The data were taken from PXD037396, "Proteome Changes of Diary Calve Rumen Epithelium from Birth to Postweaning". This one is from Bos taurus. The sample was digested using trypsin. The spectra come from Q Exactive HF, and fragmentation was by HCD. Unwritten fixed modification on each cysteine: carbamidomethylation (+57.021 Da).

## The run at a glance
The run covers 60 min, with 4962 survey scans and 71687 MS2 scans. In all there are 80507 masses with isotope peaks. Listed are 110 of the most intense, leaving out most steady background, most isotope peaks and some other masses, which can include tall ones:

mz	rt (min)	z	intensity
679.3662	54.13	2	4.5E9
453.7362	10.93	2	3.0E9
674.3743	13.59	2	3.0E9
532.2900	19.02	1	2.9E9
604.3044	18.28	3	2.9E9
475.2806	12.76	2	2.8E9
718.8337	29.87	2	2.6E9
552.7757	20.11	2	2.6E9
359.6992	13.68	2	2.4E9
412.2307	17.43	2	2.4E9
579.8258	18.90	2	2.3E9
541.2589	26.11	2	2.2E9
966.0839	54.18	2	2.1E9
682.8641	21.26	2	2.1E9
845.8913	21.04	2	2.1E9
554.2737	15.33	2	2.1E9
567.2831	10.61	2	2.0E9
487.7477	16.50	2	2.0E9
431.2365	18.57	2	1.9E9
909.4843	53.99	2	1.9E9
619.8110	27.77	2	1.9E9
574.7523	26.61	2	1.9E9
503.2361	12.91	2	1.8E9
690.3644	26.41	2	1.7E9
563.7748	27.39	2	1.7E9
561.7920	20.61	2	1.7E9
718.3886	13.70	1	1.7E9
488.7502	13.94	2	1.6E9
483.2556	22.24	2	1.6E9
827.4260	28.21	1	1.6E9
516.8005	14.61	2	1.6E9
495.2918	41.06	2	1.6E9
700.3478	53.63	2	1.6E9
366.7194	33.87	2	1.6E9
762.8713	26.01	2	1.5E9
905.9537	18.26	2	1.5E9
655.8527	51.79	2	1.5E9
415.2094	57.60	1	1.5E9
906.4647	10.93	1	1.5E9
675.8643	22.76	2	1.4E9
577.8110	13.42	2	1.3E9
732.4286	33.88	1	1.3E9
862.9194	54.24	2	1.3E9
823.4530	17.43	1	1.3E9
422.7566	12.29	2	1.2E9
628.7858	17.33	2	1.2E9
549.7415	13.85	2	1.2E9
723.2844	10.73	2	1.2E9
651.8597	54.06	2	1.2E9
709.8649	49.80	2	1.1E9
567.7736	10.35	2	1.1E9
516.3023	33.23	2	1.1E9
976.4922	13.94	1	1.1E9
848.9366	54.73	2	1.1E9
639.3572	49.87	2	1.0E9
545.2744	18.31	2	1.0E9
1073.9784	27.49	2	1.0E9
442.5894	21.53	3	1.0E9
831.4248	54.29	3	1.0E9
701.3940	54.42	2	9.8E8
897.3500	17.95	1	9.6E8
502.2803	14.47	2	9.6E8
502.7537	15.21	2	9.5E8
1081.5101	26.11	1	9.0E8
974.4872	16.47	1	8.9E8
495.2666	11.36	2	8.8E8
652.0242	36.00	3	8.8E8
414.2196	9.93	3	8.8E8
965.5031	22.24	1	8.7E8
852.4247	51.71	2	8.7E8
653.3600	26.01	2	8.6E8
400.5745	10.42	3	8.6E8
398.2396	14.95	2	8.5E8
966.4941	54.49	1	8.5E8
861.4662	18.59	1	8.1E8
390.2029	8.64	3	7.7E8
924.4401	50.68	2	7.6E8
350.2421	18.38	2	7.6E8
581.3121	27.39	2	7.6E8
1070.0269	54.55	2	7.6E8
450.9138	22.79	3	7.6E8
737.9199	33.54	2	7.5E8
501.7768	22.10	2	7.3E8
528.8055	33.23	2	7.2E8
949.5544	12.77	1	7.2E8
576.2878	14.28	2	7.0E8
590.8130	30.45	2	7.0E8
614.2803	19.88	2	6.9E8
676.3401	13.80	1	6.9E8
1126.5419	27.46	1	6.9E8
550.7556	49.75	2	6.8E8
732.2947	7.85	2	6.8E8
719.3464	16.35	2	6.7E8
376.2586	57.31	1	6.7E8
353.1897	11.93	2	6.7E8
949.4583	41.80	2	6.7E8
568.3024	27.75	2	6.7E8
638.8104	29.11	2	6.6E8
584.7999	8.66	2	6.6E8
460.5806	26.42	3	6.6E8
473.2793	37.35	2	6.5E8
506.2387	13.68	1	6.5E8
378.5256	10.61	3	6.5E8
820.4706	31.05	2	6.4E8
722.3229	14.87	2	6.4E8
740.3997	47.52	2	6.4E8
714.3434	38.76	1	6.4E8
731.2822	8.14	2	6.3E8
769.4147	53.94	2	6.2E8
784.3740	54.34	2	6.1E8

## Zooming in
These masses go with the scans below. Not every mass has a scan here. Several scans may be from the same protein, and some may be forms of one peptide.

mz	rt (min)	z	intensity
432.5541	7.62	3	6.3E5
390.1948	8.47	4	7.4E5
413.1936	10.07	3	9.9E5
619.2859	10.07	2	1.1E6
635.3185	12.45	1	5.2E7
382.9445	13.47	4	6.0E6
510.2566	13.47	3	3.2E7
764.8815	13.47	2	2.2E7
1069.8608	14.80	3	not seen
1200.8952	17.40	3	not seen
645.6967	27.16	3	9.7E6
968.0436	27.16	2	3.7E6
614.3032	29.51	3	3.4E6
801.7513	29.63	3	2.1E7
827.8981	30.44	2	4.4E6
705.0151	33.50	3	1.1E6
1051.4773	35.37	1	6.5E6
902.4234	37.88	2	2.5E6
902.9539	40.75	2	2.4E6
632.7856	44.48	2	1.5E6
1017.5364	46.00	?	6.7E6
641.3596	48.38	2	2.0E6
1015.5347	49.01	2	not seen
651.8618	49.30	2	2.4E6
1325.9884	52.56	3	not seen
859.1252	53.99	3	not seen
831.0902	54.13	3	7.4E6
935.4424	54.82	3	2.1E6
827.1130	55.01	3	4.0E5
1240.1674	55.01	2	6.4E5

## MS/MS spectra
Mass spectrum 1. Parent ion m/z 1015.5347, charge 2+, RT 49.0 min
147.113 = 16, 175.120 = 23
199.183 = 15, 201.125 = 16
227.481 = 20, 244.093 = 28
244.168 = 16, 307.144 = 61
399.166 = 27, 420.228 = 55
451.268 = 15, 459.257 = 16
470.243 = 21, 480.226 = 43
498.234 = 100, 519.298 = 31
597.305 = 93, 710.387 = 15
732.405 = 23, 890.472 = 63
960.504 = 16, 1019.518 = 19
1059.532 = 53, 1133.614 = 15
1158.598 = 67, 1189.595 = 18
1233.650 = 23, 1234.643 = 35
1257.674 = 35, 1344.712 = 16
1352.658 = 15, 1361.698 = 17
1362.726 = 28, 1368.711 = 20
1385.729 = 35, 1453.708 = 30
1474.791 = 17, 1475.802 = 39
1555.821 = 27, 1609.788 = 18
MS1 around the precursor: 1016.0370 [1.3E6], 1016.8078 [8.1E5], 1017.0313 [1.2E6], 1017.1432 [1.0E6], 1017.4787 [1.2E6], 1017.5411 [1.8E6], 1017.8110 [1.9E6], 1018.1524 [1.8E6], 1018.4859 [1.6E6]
Fragment annotation:
175.120  y1 +R
451.268  y3 +YL
890.472  y7
1019.518  y8 +E
1233.650  y10 +TL
1361.698  y11 +Q
1474.791  y12 +L
Assignment: AQQEVLQTLEPQVDYLR (prob. 90%)
Protein: Microtubule actin crosslinking factor 1 (MACF1, A0AAA9T0L5)

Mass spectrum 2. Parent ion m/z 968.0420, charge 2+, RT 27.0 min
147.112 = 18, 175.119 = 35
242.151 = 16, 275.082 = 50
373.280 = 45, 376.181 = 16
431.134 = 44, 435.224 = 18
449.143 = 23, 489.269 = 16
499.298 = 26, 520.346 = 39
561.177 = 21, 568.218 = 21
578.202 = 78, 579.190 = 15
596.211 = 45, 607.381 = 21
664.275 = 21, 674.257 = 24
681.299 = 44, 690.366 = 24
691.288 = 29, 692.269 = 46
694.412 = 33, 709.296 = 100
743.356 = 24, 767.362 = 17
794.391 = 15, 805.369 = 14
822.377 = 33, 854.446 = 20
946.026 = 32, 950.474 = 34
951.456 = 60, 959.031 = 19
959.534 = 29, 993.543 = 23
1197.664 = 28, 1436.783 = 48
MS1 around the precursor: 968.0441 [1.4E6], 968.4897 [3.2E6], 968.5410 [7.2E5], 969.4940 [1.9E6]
Fragment annotation:
175.119  y1 +R
1197.664  y12
1436.783  y15 +PAA
242.151  b2 +LQ
499.298  b4 +TR
993.543  b10
959.031  prec-H2O 2+
959.534  prec-NH3 2+
Assignment: LQTRPAAPSAPGTGQLTLR (prob. 90%)
Protein: Synaptic vesicle membrane protein VAT-1 homolog (VAT1, F1MUP9)

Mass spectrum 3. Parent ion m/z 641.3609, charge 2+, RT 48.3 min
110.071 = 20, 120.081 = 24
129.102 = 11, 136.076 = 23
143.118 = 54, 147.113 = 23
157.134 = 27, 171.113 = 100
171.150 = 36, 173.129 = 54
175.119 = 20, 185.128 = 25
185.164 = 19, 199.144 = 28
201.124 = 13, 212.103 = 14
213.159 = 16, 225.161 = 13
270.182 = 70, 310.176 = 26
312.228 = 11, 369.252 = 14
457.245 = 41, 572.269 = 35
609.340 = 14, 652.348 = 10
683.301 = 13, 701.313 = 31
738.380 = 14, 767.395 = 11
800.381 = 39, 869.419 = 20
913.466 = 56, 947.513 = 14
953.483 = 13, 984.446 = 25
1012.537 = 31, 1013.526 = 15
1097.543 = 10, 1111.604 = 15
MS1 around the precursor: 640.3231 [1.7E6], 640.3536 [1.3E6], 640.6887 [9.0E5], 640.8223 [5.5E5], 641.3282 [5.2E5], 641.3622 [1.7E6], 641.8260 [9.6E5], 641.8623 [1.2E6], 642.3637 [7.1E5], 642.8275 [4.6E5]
Fragment annotation:
147.113  y1 +K
310.176  y2 +Y
457.245  y3 +F
572.269  y4 +N[Deamidated]
701.313  y5 +E
800.381  y6 +V
913.466  y7 +L
1012.537  y8 +V
1111.604  y9 +V
171.113  b2 +AV
270.182  b3 +V
369.252  b4 +V
129.102  y1-H2O
683.301  y5-H2O
143.118  a2
171.150  internal-VV-CO
185.164  internal-VL-CO
199.144  internal-VV
213.159  internal-VL
312.228  internal-VVL
120.081  imm. F
136.076  imm. Y
Assignment: AVVVLVEN[Deamidated]FYK (prob. 99%)
Protein: Protein S100-A16 (S100A16, Q0VCM0)

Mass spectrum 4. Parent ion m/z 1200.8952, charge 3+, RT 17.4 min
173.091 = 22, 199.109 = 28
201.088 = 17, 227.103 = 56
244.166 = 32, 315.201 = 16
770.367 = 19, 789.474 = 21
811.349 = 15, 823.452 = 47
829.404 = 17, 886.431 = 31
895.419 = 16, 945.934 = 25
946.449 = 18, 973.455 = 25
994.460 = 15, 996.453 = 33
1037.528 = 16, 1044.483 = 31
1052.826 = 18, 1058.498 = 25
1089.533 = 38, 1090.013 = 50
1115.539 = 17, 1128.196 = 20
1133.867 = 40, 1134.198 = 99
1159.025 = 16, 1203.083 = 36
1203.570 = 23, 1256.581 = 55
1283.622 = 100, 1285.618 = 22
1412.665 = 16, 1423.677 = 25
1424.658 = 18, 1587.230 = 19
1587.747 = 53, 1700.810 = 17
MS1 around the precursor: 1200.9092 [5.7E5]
Fragment annotation:
244.166  y2 +PK
315.201  y3 +A
829.404  y9
886.431  y10 +G
973.455  y11 +S
1044.483  y12 +A
1115.539  y13 +A
1283.622  y15 +PA
1412.665  y16 +E
1089.533  y23 2+
1423.677  y30 2+
1587.230  y33 2+ +PTE
1133.867  y35 3+ +PE
201.088  b2 +AE
811.349  b8
1159.025  b22 2+
173.091  a2
1134.198  y35 3+ isotope
Assignment: AEPEPTEGAEGKPEPPKDAEQEPAAASGPSTGGDAPK picked at isotope +1 (prob. 90%)
Protein: Brain acid soluble protein 1 (BASP1, P80724)

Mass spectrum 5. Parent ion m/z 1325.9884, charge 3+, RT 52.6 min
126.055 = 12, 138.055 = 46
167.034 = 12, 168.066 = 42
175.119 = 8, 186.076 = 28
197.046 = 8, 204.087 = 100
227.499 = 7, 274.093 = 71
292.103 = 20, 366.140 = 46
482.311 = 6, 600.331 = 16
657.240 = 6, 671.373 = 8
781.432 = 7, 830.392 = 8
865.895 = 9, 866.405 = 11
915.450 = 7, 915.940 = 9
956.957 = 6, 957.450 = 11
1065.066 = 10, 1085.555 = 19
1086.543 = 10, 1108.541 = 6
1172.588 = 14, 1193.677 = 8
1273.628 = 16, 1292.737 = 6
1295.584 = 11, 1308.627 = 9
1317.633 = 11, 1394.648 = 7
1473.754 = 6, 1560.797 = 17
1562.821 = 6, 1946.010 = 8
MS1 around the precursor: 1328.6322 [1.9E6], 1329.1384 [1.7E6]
Fragment annotation:
175.119  y1 +R
1085.555  y10
1172.588  y11 +S
1273.628  y12 +T
1473.754  y14 +SL
1560.797  y15 +S
1946.010  y19
1295.584  b12
1394.648  b13 +V
830.392  b15 2+ +HQ
865.895  b16 2+ +A
915.450  b17 2+ +V
956.957  b18-H2O 2+
957.450  b18-NH3 2+
Assignment: ALEEEIESHAADVHQAVTVGQSLSSLTSPAEQGVLSER picked at isotope +1 (prob. 55%) / ALEEEIESHAADVHQAVTVGQ[Deamidated]SLSSLTSPAEQGVLSER (prob. 20%) / ALEEEIESHAADVHQ[Deamidated]AVTVGQSLSSLTSPAEQGVLSER (prob. 10%)
Protein: Microtubule actin crosslinking factor 1 (MACF1, A0AAA9T0L5)

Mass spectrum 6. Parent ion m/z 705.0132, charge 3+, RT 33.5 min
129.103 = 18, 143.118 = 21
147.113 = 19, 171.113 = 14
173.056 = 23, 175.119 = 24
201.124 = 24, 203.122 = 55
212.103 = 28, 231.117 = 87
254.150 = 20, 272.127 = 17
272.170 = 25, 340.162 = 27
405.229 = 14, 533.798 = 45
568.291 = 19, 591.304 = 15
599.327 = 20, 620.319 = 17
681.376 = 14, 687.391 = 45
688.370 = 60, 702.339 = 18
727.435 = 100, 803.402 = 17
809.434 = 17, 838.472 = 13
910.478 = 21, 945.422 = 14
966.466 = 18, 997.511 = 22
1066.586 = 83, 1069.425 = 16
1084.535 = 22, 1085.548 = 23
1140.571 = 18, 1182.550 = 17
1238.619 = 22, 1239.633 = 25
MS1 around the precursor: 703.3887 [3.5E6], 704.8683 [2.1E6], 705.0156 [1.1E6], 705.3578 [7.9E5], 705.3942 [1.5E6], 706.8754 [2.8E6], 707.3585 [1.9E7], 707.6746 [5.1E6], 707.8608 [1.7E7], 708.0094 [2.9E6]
Fragment annotation:
147.113  y1 +K
702.339  y6
945.422  y8 +DQ
129.103  y1-H2O
Assignment: KDHIFQGLTQDQGFYTSK (prob. 60%)
Protein: Dihydropyrimidine dehydrogenase [NADP(+)] (DPYD, Q28007), if the peptide is right

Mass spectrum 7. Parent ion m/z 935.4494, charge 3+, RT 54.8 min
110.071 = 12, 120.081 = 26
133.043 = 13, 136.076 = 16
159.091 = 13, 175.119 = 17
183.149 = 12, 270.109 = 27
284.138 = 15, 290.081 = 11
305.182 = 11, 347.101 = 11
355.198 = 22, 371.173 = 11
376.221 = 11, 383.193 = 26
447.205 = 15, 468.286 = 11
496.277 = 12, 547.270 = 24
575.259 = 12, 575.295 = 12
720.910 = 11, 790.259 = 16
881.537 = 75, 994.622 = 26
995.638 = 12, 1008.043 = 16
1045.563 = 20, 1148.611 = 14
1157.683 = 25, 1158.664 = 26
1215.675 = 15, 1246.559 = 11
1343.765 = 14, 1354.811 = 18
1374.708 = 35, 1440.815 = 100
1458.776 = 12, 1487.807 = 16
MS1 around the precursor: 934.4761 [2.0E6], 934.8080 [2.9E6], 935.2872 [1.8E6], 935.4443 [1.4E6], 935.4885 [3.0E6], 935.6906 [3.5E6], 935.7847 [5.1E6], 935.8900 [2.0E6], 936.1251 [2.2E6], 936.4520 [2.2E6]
Fragment annotation:
175.119  y1 +R
881.537  y7
994.622  y8 +L
1157.683  y9 +Y
1343.765  y10 +W
1440.815  y11 +P
720.910  y11 2+
1008.043  y16 2+
347.101  b3 +ADC
790.259  b7
284.138  internal-PW
290.081  internal-CE
371.173  internal-PLC
447.205  internal-PWY
110.071  imm. H
120.081  imm. F
133.043  imm. C(cam)
136.076  imm. Y
159.091  imm. W
Assignment: ADCEENAPLCGFPWYLPVHFLIR (prob. 90%)
Protein: Endoplasmic reticulum metallopeptidase 1 (ERMP1, F1MI95)

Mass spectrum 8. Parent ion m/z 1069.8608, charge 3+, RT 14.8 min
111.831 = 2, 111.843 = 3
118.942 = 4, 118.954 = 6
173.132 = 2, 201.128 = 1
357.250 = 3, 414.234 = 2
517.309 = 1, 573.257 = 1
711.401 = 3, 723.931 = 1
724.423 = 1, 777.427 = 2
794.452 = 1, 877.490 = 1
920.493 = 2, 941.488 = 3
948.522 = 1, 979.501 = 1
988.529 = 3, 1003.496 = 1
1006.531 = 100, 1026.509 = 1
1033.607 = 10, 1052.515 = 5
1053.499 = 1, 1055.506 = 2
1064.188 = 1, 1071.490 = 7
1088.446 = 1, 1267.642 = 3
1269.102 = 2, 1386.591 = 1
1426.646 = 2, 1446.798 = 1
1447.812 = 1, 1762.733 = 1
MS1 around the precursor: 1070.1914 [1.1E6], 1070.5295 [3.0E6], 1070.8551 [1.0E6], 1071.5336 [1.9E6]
Fragment annotation:
357.250  y3 +PLK
711.401  y6 +PEQ
1033.607  y9 +PPK
517.309  y9 2+
723.931  y13 2+
1267.642  y22 2+
573.257  b5
1386.591  b12
1064.188  prec-NH3 3+
Assignment: SLENETPNKEEDCQSPTSKPPKPEQPLK (prob. 90%)
Protein: Eukaryotic translation initiation factor 4B (EIF4B, F1MYS7)

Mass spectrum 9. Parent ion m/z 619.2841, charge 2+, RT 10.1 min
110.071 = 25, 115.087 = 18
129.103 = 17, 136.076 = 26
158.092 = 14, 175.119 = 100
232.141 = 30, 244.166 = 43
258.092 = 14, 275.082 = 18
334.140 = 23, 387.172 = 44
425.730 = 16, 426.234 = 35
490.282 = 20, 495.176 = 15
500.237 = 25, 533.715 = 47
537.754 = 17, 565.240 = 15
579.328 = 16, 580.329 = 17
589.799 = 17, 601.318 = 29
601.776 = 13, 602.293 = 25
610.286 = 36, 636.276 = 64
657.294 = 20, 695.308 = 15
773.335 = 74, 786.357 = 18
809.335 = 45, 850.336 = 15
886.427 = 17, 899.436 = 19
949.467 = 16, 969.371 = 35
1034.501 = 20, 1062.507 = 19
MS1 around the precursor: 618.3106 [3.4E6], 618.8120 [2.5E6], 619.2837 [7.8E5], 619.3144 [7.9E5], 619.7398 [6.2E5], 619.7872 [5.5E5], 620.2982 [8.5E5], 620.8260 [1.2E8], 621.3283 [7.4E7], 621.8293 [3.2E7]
Fragment annotation:
175.119  y1 +R
565.240  y4 +ECT
636.276  y5 +A
773.335  y6 +H
387.172  y6 2+
886.427  y7 +L
537.754  y9 2+ +ST
602.293  b5
158.092  y1-NH3
334.140  b3-H2O
610.286  prec-H2O 2+
110.071  imm. H
136.076  imm. Y
Assignment: YSTLHAECTR (prob. 99%)
Protein: Microtubule actin crosslinking factor 1 (MACF1, A0AAA9T0L5)

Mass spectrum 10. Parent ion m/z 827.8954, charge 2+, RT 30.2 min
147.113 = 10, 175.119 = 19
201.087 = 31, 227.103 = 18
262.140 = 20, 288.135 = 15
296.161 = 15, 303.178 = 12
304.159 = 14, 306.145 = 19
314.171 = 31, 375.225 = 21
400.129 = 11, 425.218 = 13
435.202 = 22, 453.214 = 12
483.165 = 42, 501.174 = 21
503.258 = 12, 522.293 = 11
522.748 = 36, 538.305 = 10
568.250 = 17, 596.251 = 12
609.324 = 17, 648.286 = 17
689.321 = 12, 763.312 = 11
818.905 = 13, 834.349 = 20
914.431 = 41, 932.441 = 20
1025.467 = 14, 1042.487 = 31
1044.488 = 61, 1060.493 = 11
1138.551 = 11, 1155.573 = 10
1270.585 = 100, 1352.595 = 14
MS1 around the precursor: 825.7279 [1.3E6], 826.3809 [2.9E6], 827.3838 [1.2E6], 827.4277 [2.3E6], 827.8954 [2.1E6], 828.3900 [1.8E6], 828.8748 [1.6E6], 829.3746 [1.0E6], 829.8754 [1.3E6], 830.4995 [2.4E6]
Fragment annotation:
175.119  y1 +R
303.178  y3 +GA
648.286  y7
763.312  y8 +D
834.349  y9 +A
1044.488  y11 +PL
522.748  y11 2+
1270.585  y13 +PE
201.087  b2 +EA
314.171  b3 +L
296.161  b3-H2O
227.103  internal-PE
Assignment: EALAPEPLADACGGGAR (prob. 99%)
Protein: Endoplasmic reticulum metallopeptidase 1 (ERMP1, F1MI95)

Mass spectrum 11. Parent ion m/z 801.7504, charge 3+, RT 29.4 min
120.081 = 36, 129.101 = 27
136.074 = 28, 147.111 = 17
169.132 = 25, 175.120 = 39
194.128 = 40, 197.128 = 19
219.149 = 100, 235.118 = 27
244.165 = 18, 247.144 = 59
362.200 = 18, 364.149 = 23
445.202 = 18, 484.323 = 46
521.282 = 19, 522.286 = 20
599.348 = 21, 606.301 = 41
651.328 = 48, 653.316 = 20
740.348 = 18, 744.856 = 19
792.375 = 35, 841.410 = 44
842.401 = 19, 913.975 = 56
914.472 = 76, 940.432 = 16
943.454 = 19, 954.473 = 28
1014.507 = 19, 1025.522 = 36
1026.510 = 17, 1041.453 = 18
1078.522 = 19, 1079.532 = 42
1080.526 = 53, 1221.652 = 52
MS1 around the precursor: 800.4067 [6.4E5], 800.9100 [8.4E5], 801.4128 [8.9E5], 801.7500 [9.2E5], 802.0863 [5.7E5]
Fragment annotation: none made
Assignment: none found

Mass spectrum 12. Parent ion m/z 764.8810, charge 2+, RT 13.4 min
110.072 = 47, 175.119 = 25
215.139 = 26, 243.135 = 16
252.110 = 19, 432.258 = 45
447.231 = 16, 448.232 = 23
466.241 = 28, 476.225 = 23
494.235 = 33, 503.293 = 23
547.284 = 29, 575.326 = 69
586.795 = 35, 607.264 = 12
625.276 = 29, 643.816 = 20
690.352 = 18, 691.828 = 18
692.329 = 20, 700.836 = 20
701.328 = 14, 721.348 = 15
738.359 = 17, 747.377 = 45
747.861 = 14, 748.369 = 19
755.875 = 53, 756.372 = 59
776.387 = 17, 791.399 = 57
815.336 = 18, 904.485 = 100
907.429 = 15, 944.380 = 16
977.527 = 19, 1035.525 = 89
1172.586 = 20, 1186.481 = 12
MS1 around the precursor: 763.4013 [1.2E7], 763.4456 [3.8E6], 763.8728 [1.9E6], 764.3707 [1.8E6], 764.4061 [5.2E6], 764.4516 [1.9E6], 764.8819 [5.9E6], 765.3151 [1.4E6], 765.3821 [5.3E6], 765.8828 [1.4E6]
Fragment annotation:
575.326  y5
690.352  y6 +D
791.399  y7 +T
904.485  y8 +L
1035.525  y9 +M
1172.586  y10 +H
586.795  y10 2+
643.816  y11 2+ +N
243.135  b2 +EL
494.235  b4 +NH
625.276  b5 +M
738.359  b6 +L
691.828  b12 2+
476.225  b4-H2O
607.264  b5-H2O
215.139  a2
466.241  a4
755.875  prec-H2O 2+
756.372  prec-NH3 2+
252.110  internal-NH
110.072  imm. H
692.329  b12 2+ isotope
Assignment: ELNHMLTDTGNRK (prob. 99%)
Protein: Protein S100-A16 (S100A16, Q0VCM0)

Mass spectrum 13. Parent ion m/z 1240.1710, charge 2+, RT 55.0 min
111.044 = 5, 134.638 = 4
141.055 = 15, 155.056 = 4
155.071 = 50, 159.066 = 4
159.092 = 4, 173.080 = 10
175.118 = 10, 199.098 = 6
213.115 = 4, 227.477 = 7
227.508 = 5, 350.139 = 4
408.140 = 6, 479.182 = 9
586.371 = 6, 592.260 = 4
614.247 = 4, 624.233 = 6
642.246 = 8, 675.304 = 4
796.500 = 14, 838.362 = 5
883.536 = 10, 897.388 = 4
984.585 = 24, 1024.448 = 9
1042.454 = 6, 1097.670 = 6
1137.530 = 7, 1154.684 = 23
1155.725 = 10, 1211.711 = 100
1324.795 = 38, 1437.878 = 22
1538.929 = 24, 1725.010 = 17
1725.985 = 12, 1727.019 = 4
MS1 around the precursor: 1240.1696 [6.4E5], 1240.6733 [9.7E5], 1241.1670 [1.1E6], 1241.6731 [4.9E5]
Fragment annotation:
175.118  y1 +R
586.371  y5
796.500  y7 +PI
883.536  y8 +S
984.585  y9 +T
1097.670  y10 +I
1154.684  y11 +G
1211.711  y12 +G
1324.795  y13 +I
1437.878  y14 +L
1538.929  y15 +T
1725.010  y16 +W
592.260  b5
1042.454  b8 +YWT
1024.448  b8-H2O
1137.530  b9-H2O
408.140  internal-DEY
159.092  imm. W
Assignment: ISFDEYWTLIGGITSPIANLIR (prob. 99%)
Protein: Protein S100-A16 (S100A16, Q0VCM0)

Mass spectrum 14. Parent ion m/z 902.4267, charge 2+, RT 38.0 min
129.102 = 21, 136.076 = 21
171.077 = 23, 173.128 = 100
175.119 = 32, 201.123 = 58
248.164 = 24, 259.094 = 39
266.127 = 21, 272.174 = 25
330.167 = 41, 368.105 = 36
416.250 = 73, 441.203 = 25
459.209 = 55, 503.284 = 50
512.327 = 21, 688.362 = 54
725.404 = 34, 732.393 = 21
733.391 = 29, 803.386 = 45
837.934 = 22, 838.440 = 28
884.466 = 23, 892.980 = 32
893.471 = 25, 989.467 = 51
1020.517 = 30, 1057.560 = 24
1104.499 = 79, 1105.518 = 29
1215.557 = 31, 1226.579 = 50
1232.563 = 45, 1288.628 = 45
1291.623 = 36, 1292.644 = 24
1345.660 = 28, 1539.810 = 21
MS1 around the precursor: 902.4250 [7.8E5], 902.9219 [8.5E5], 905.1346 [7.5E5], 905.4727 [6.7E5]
Fragment annotation:
248.164  y2 +TK
416.250  y4 +PA
503.284  y5 +S
688.362  y7 +GQ
803.386  y8 +D
989.467  y9 +W
1104.499  y10 +D
1232.563  y11 +Q
1345.660  y12 +L
201.123  b2 +SI
330.167  b3 +E
459.209  b4 +E
129.102  y1-H2O
441.203  b4-H2O
173.128  a2
259.094  internal-EE
Assignment: SIEELQDWDGQSPATK (prob. 99%)
Protein: Dihydropyrimidine dehydrogenase [NADP(+)] (DPYD, Q28007)

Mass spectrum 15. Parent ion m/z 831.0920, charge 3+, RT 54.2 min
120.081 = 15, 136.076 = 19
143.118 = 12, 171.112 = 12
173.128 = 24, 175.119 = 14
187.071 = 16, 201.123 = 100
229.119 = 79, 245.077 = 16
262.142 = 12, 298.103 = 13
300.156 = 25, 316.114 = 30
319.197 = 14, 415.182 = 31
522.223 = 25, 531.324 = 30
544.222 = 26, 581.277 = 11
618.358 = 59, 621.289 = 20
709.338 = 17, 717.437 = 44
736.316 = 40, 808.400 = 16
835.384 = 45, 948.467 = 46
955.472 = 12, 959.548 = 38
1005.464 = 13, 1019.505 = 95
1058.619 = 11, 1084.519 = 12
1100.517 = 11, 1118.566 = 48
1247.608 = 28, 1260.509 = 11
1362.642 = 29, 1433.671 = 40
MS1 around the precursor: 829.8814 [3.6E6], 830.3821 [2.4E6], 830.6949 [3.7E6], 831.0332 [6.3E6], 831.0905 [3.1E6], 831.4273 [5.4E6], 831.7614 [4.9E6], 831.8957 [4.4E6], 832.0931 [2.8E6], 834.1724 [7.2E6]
Fragment annotation:
175.119  y1 +R
531.324  y5
618.358  y6 +S
717.437  y7 +V
959.548  y9 +EL
1058.619  y10 +V
171.112  b2 +AV
1005.464  b9
1118.566  b10 +L
1247.608  b11 +E
1433.671  b13 +GE
1100.517  b10-H2O
143.118  a2
298.103  internal-EGE-H2O
316.114  internal-EGE
120.081  imm. F
136.076  imm. Y
Assignment: AVCGFHLGYLEGEVELVSGVVTR (prob. 90%)
Protein: Synaptic vesicle membrane protein VAT-1 homolog (VAT1, F1MUP9)
Likely also present: DLADEVALVDVMEDK/2 at m/z 831.40, with b2 229.119, y2 262.142, b3 300.156, b4 415.182, y4 522.223, b5 544.222, y5 621.289, y6 736.316, y7 835.384, y8 948.467, y9 1019.505, y12 1362.642

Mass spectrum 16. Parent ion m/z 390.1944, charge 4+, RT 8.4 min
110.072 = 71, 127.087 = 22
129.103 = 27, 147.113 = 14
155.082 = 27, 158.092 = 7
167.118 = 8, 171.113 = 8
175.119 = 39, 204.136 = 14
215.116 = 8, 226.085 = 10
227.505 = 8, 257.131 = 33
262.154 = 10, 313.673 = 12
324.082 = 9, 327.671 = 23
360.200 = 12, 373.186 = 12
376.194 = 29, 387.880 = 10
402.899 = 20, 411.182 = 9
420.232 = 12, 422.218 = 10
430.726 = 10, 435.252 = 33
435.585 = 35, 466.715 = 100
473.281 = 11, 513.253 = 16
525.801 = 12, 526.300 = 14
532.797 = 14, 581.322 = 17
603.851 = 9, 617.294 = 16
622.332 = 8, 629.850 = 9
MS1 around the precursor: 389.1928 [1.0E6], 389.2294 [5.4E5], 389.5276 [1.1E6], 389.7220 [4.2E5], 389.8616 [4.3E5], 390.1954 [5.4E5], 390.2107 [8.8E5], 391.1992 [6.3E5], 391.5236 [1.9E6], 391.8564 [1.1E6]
Fragment annotation:
175.119  y1 +R
262.154  y2 +S
376.194  y3 +N
513.253  y4 +H
257.131  y4 2+
313.673  y5 2+ +I
327.671  b5 2+
466.715  b7 2+ +YD
158.092  y1-NH3
110.072  imm. H
Assignment: RRPEDYDIHNSR (prob. 99%)
Protein: YTH domain-containing family protein (YTHDC1, A0AAA9SXG0)

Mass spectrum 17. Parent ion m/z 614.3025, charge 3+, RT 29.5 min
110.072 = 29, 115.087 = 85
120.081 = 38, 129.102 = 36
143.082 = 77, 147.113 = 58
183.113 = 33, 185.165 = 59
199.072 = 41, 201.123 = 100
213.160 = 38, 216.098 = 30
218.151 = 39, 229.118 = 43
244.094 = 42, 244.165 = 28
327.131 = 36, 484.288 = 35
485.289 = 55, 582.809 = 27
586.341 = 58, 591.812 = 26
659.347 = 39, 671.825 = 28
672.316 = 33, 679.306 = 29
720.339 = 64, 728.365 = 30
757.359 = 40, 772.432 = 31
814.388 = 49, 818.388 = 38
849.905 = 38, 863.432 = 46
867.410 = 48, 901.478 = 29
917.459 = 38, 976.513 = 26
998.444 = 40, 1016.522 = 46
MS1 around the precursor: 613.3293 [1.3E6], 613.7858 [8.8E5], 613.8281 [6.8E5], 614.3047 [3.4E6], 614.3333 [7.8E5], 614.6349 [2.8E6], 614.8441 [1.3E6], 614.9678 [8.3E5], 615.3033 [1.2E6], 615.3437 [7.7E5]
Fragment annotation:
147.113  y1 +K
218.151  y2 +A
679.306  y6
863.432  y8 +AL
976.513  y9 +L
671.825  y13 2+
728.365  y14 2+ +L
814.388  y16 2+ +GD
849.905  y17 2+ +A
143.082  b2 +AA
129.102  y1-H2O
201.123  y2-NH3
115.087  a2
244.094  internal-AGD
110.072  imm. H
Assignment: AAAGDLGGDHLALSCDVAK (prob. 99%)
Protein: 3-oxoacyl-[acyl-carrier-protein] reductase (CBR4, A4IFA7)

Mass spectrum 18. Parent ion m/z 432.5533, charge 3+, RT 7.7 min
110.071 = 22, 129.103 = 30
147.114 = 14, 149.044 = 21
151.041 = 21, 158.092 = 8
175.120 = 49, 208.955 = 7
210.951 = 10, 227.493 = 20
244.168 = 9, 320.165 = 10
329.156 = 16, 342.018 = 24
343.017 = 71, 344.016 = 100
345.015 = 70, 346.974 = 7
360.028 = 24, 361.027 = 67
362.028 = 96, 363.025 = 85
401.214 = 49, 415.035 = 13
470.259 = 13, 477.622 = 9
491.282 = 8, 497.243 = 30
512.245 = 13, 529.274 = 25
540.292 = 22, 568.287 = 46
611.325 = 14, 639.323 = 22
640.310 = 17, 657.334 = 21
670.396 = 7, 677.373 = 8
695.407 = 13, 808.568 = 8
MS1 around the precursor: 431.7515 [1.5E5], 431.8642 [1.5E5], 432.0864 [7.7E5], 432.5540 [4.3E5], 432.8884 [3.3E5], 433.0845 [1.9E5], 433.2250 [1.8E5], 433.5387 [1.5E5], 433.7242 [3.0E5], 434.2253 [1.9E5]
Fragment annotation:
175.120  y1 +R
401.214  y3 +PE
529.274  y4 +Q
657.334  y5 +Q
329.156  b3 +RDG
497.243  b5 +PA
568.287  b6 +A
639.323  b7 +A
320.165  b7 2+
158.092  y1-NH3
512.245  y4-NH3
640.310  y5-NH3
540.292  a6
611.325  a7
Assignment: RDGPAAAQQPER (prob. 99%)
Protein: Endoplasmic reticulum metallopeptidase 1 (ERMP1, F1MI95)

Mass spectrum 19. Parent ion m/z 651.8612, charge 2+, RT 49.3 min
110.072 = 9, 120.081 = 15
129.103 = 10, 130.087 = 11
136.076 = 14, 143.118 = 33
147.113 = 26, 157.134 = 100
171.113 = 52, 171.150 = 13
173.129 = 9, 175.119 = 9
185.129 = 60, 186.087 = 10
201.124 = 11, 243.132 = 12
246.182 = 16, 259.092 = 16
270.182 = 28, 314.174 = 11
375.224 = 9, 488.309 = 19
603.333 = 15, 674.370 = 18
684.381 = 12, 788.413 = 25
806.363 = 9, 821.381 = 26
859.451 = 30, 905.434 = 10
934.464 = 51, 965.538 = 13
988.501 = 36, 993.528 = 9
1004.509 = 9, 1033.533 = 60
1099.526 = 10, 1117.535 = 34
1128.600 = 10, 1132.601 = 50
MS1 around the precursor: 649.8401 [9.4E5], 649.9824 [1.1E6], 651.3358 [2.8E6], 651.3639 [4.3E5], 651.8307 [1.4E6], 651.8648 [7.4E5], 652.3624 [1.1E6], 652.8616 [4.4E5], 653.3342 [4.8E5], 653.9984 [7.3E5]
Against scan 3, the neutral mass is about 21.00 Da heavier. The peaks in common include scan 3's b2, b3 and y1. Moved by the same mass: scan 3's y6 to 821.381, y7 to 934.464, y8 to 1033.533, y9 to 1132.601.
Fragment annotation:
147.113  y1 +K
821.381  y6
934.464  y7 +L
1033.533  y8 +V
1132.601  y9 +V
171.113  b2 +AV
270.182  b3 +V
129.103  y1-H2O
130.087  y1-NH3
143.118  a2
120.081  imm. F
136.076  imm. Y
Assignment: AVVVLVENFYK + a sodium ion in place of a proton (+21.982 Da) (site open) (prob. 90%)
Protein: Protein S100-A16 (S100A16, Q0VCM0)

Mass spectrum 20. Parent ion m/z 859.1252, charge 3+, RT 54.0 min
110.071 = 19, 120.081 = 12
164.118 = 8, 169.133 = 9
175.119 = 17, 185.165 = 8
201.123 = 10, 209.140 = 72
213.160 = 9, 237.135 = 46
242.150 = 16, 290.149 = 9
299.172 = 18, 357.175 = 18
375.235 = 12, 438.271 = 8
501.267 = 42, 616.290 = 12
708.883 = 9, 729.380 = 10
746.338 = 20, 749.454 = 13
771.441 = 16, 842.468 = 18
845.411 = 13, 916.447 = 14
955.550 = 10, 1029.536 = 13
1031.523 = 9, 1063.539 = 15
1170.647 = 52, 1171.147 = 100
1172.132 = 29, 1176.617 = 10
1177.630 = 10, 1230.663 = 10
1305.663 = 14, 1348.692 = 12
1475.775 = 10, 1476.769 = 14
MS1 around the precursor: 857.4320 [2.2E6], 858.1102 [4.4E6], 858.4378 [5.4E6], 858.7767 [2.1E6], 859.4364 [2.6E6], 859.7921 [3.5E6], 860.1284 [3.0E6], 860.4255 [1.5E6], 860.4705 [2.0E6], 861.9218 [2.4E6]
Fragment annotation:
175.119  y1 +R
290.149  y2 +D
746.338  y7
845.411  y8 +V
916.447  y9 +A
1029.536  y10 +I
749.454  b7
1348.692  b14
Assignment: LPQLPVTPGMEGAGVVIAVGEGVNDR (prob. 90%)
Protein: Synaptic vesicle membrane protein VAT-1 homolog (VAT1, F1MUP9)

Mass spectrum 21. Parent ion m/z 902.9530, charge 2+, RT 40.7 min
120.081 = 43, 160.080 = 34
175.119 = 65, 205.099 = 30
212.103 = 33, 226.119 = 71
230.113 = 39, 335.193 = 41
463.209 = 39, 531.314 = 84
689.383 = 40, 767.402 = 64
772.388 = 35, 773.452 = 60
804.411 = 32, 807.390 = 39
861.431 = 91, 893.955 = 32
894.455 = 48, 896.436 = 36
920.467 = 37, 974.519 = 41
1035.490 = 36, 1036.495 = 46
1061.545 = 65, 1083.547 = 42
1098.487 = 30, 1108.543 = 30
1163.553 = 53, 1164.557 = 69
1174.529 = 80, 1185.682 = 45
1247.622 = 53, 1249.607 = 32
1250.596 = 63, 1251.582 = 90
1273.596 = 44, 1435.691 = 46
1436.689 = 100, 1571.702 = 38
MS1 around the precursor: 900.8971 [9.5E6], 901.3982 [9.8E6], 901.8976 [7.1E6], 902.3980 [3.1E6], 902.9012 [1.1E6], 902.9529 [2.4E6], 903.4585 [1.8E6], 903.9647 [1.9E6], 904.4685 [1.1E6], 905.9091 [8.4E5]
Fragment annotation:
335.193  y3 +TSK
531.314  y5 +PV
689.383  y7 +GT
804.411  y8 +N[Deamidated]
861.431  y9 +G
974.519  y10 +L
1061.545  y11 +S
1247.622  y12 +W
230.113  b3 +GAT
212.103  b3-H2O
893.955  prec-H2O 2+
894.455  prec-H2O 2+ isotope
Assignment: GATLSQWSLGN[Deamidated]GTPVTSK (prob. 99%)
Protein: Endoplasmic reticulum metallopeptidase 1 (ERMP1, F1MI95)

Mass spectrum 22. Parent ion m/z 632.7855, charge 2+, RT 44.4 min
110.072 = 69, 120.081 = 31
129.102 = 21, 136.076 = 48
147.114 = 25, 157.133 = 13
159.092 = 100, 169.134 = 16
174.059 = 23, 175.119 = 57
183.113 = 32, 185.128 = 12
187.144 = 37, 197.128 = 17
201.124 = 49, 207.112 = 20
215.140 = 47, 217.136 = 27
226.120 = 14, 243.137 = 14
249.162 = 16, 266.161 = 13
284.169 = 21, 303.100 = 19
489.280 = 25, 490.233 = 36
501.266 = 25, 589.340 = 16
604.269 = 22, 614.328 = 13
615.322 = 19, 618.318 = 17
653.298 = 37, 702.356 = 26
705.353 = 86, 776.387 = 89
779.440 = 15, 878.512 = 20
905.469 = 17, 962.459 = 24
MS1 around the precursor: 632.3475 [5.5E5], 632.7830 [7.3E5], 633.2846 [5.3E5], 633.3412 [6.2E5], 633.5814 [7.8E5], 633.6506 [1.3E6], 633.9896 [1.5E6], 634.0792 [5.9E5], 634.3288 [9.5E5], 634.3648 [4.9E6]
Fragment annotation:
175.119  y1 +R
489.280  y5
618.318  y6 +E
705.353  y7 +S
776.387  y8 +A
962.459  y9 +W
174.059  b1 +[Acetyl]-M
303.100  b2 +E
159.092  imm. W
Assignment: [Acetyl]-MEWASESGAVR (prob. 99%)
Protein: Endoplasmic reticulum metallopeptidase 1 (ERMP1, F1MI95)

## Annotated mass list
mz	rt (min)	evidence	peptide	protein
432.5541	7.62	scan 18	RDGPAAAQQPER	ERMP1
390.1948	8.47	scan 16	RRPEDYDIHNSR	YTHDC1
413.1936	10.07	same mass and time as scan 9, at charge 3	YSTLHAECTR	MACF1
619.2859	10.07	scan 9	YSTLHAECTR	MACF1
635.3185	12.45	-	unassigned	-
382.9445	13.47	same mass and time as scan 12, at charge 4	ELNHMLTDTGNRK	S100A16
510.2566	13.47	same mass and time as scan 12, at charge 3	ELNHMLTDTGNRK	S100A16
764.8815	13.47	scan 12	ELNHMLTDTGNRK	S100A16
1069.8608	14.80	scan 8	SLENETPNKEEDCQSPTSKPPKPEQPLK	EIF4B
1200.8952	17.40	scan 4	AEPEPTEGAEGKPEPPKDAEQEPAAASGPSTGGDAPK picked at isotope +1	BASP1
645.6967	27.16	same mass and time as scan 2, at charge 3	LQTRPAAPSAPGTGQLTLR	VAT1
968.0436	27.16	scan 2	LQTRPAAPSAPGTGQLTLR	VAT1
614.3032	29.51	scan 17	AAAGDLGGDHLALSCDVAK	CBR4
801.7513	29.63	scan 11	unassigned	-
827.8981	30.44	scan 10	EALAPEPLADACGGGAR	ERMP1
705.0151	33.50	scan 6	KDHIFQGLTQDQGFYTSK (uncertain)	DPYD, if the peptide is right
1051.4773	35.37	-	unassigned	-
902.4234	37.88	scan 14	SIEELQDWDGQSPATK	DPYD
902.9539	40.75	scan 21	GATLSQWSLGN[Deamidated]GTPVTSK	ERMP1
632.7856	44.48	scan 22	[Acetyl]-MEWASESGAVR	ERMP1
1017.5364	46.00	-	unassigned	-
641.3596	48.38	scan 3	AVVVLVEN[Deamidated]FYK	S100A16
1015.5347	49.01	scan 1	AQQEVLQTLEPQVDYLR	MACF1
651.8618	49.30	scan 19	AVVVLVENFYK plus a sodium ion in place of a proton (+21.982 Da), site not determined	S100A16
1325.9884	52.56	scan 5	ALEEEIESHAADVHQAVTVGQSLSSLTSPAEQGVLSER picked at isotope +1 (modification uncertain)	MACF1
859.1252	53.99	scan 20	LPQLPVTPGMEGAGVVIAVGEGVNDR	VAT1
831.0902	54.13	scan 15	AVCGFHLGYLEGEVELVSGVVTR	VAT1
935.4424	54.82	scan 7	ADCEENAPLCGFPWYLPVHFLIR	ERMP1
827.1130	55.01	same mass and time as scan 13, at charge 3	ISFDEYWTLIGGITSPIANLIR	S100A16
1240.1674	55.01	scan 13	ISFDEYWTLIGGITSPIANLIR	S100A16

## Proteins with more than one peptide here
- Scans 1, 5 and 9: 3 peptides of Microtubule actin crosslinking factor 1 (MACF1, A0AAA9T0L5). These scans cover residues 3977-3986, 5056-5072 and 5495-5532 of its 7557 residues.
- Scans 2, 15 and 20: 3 peptides of Synaptic vesicle membrane protein VAT-1 homolog (VAT1, F1MUP9). These scans cover residues 73-91, 112-137 and 331-353 of its 402 residues.
- Scans 3, 12, 13 and 19: 3 peptides of Protein S100-A16 (S100A16, Q0VCM0). These scans cover residues 11-21, 45-57 and 74-95 of its 103 residues.
- Scans 7, 10, 18, 21 and 22: 5 peptides of Endoplasmic reticulum metallopeptidase 1 (ERMP1, F1MI95). These scans cover residues 3-13, 22-50, 739-761 and 813-830 of its 908 residues.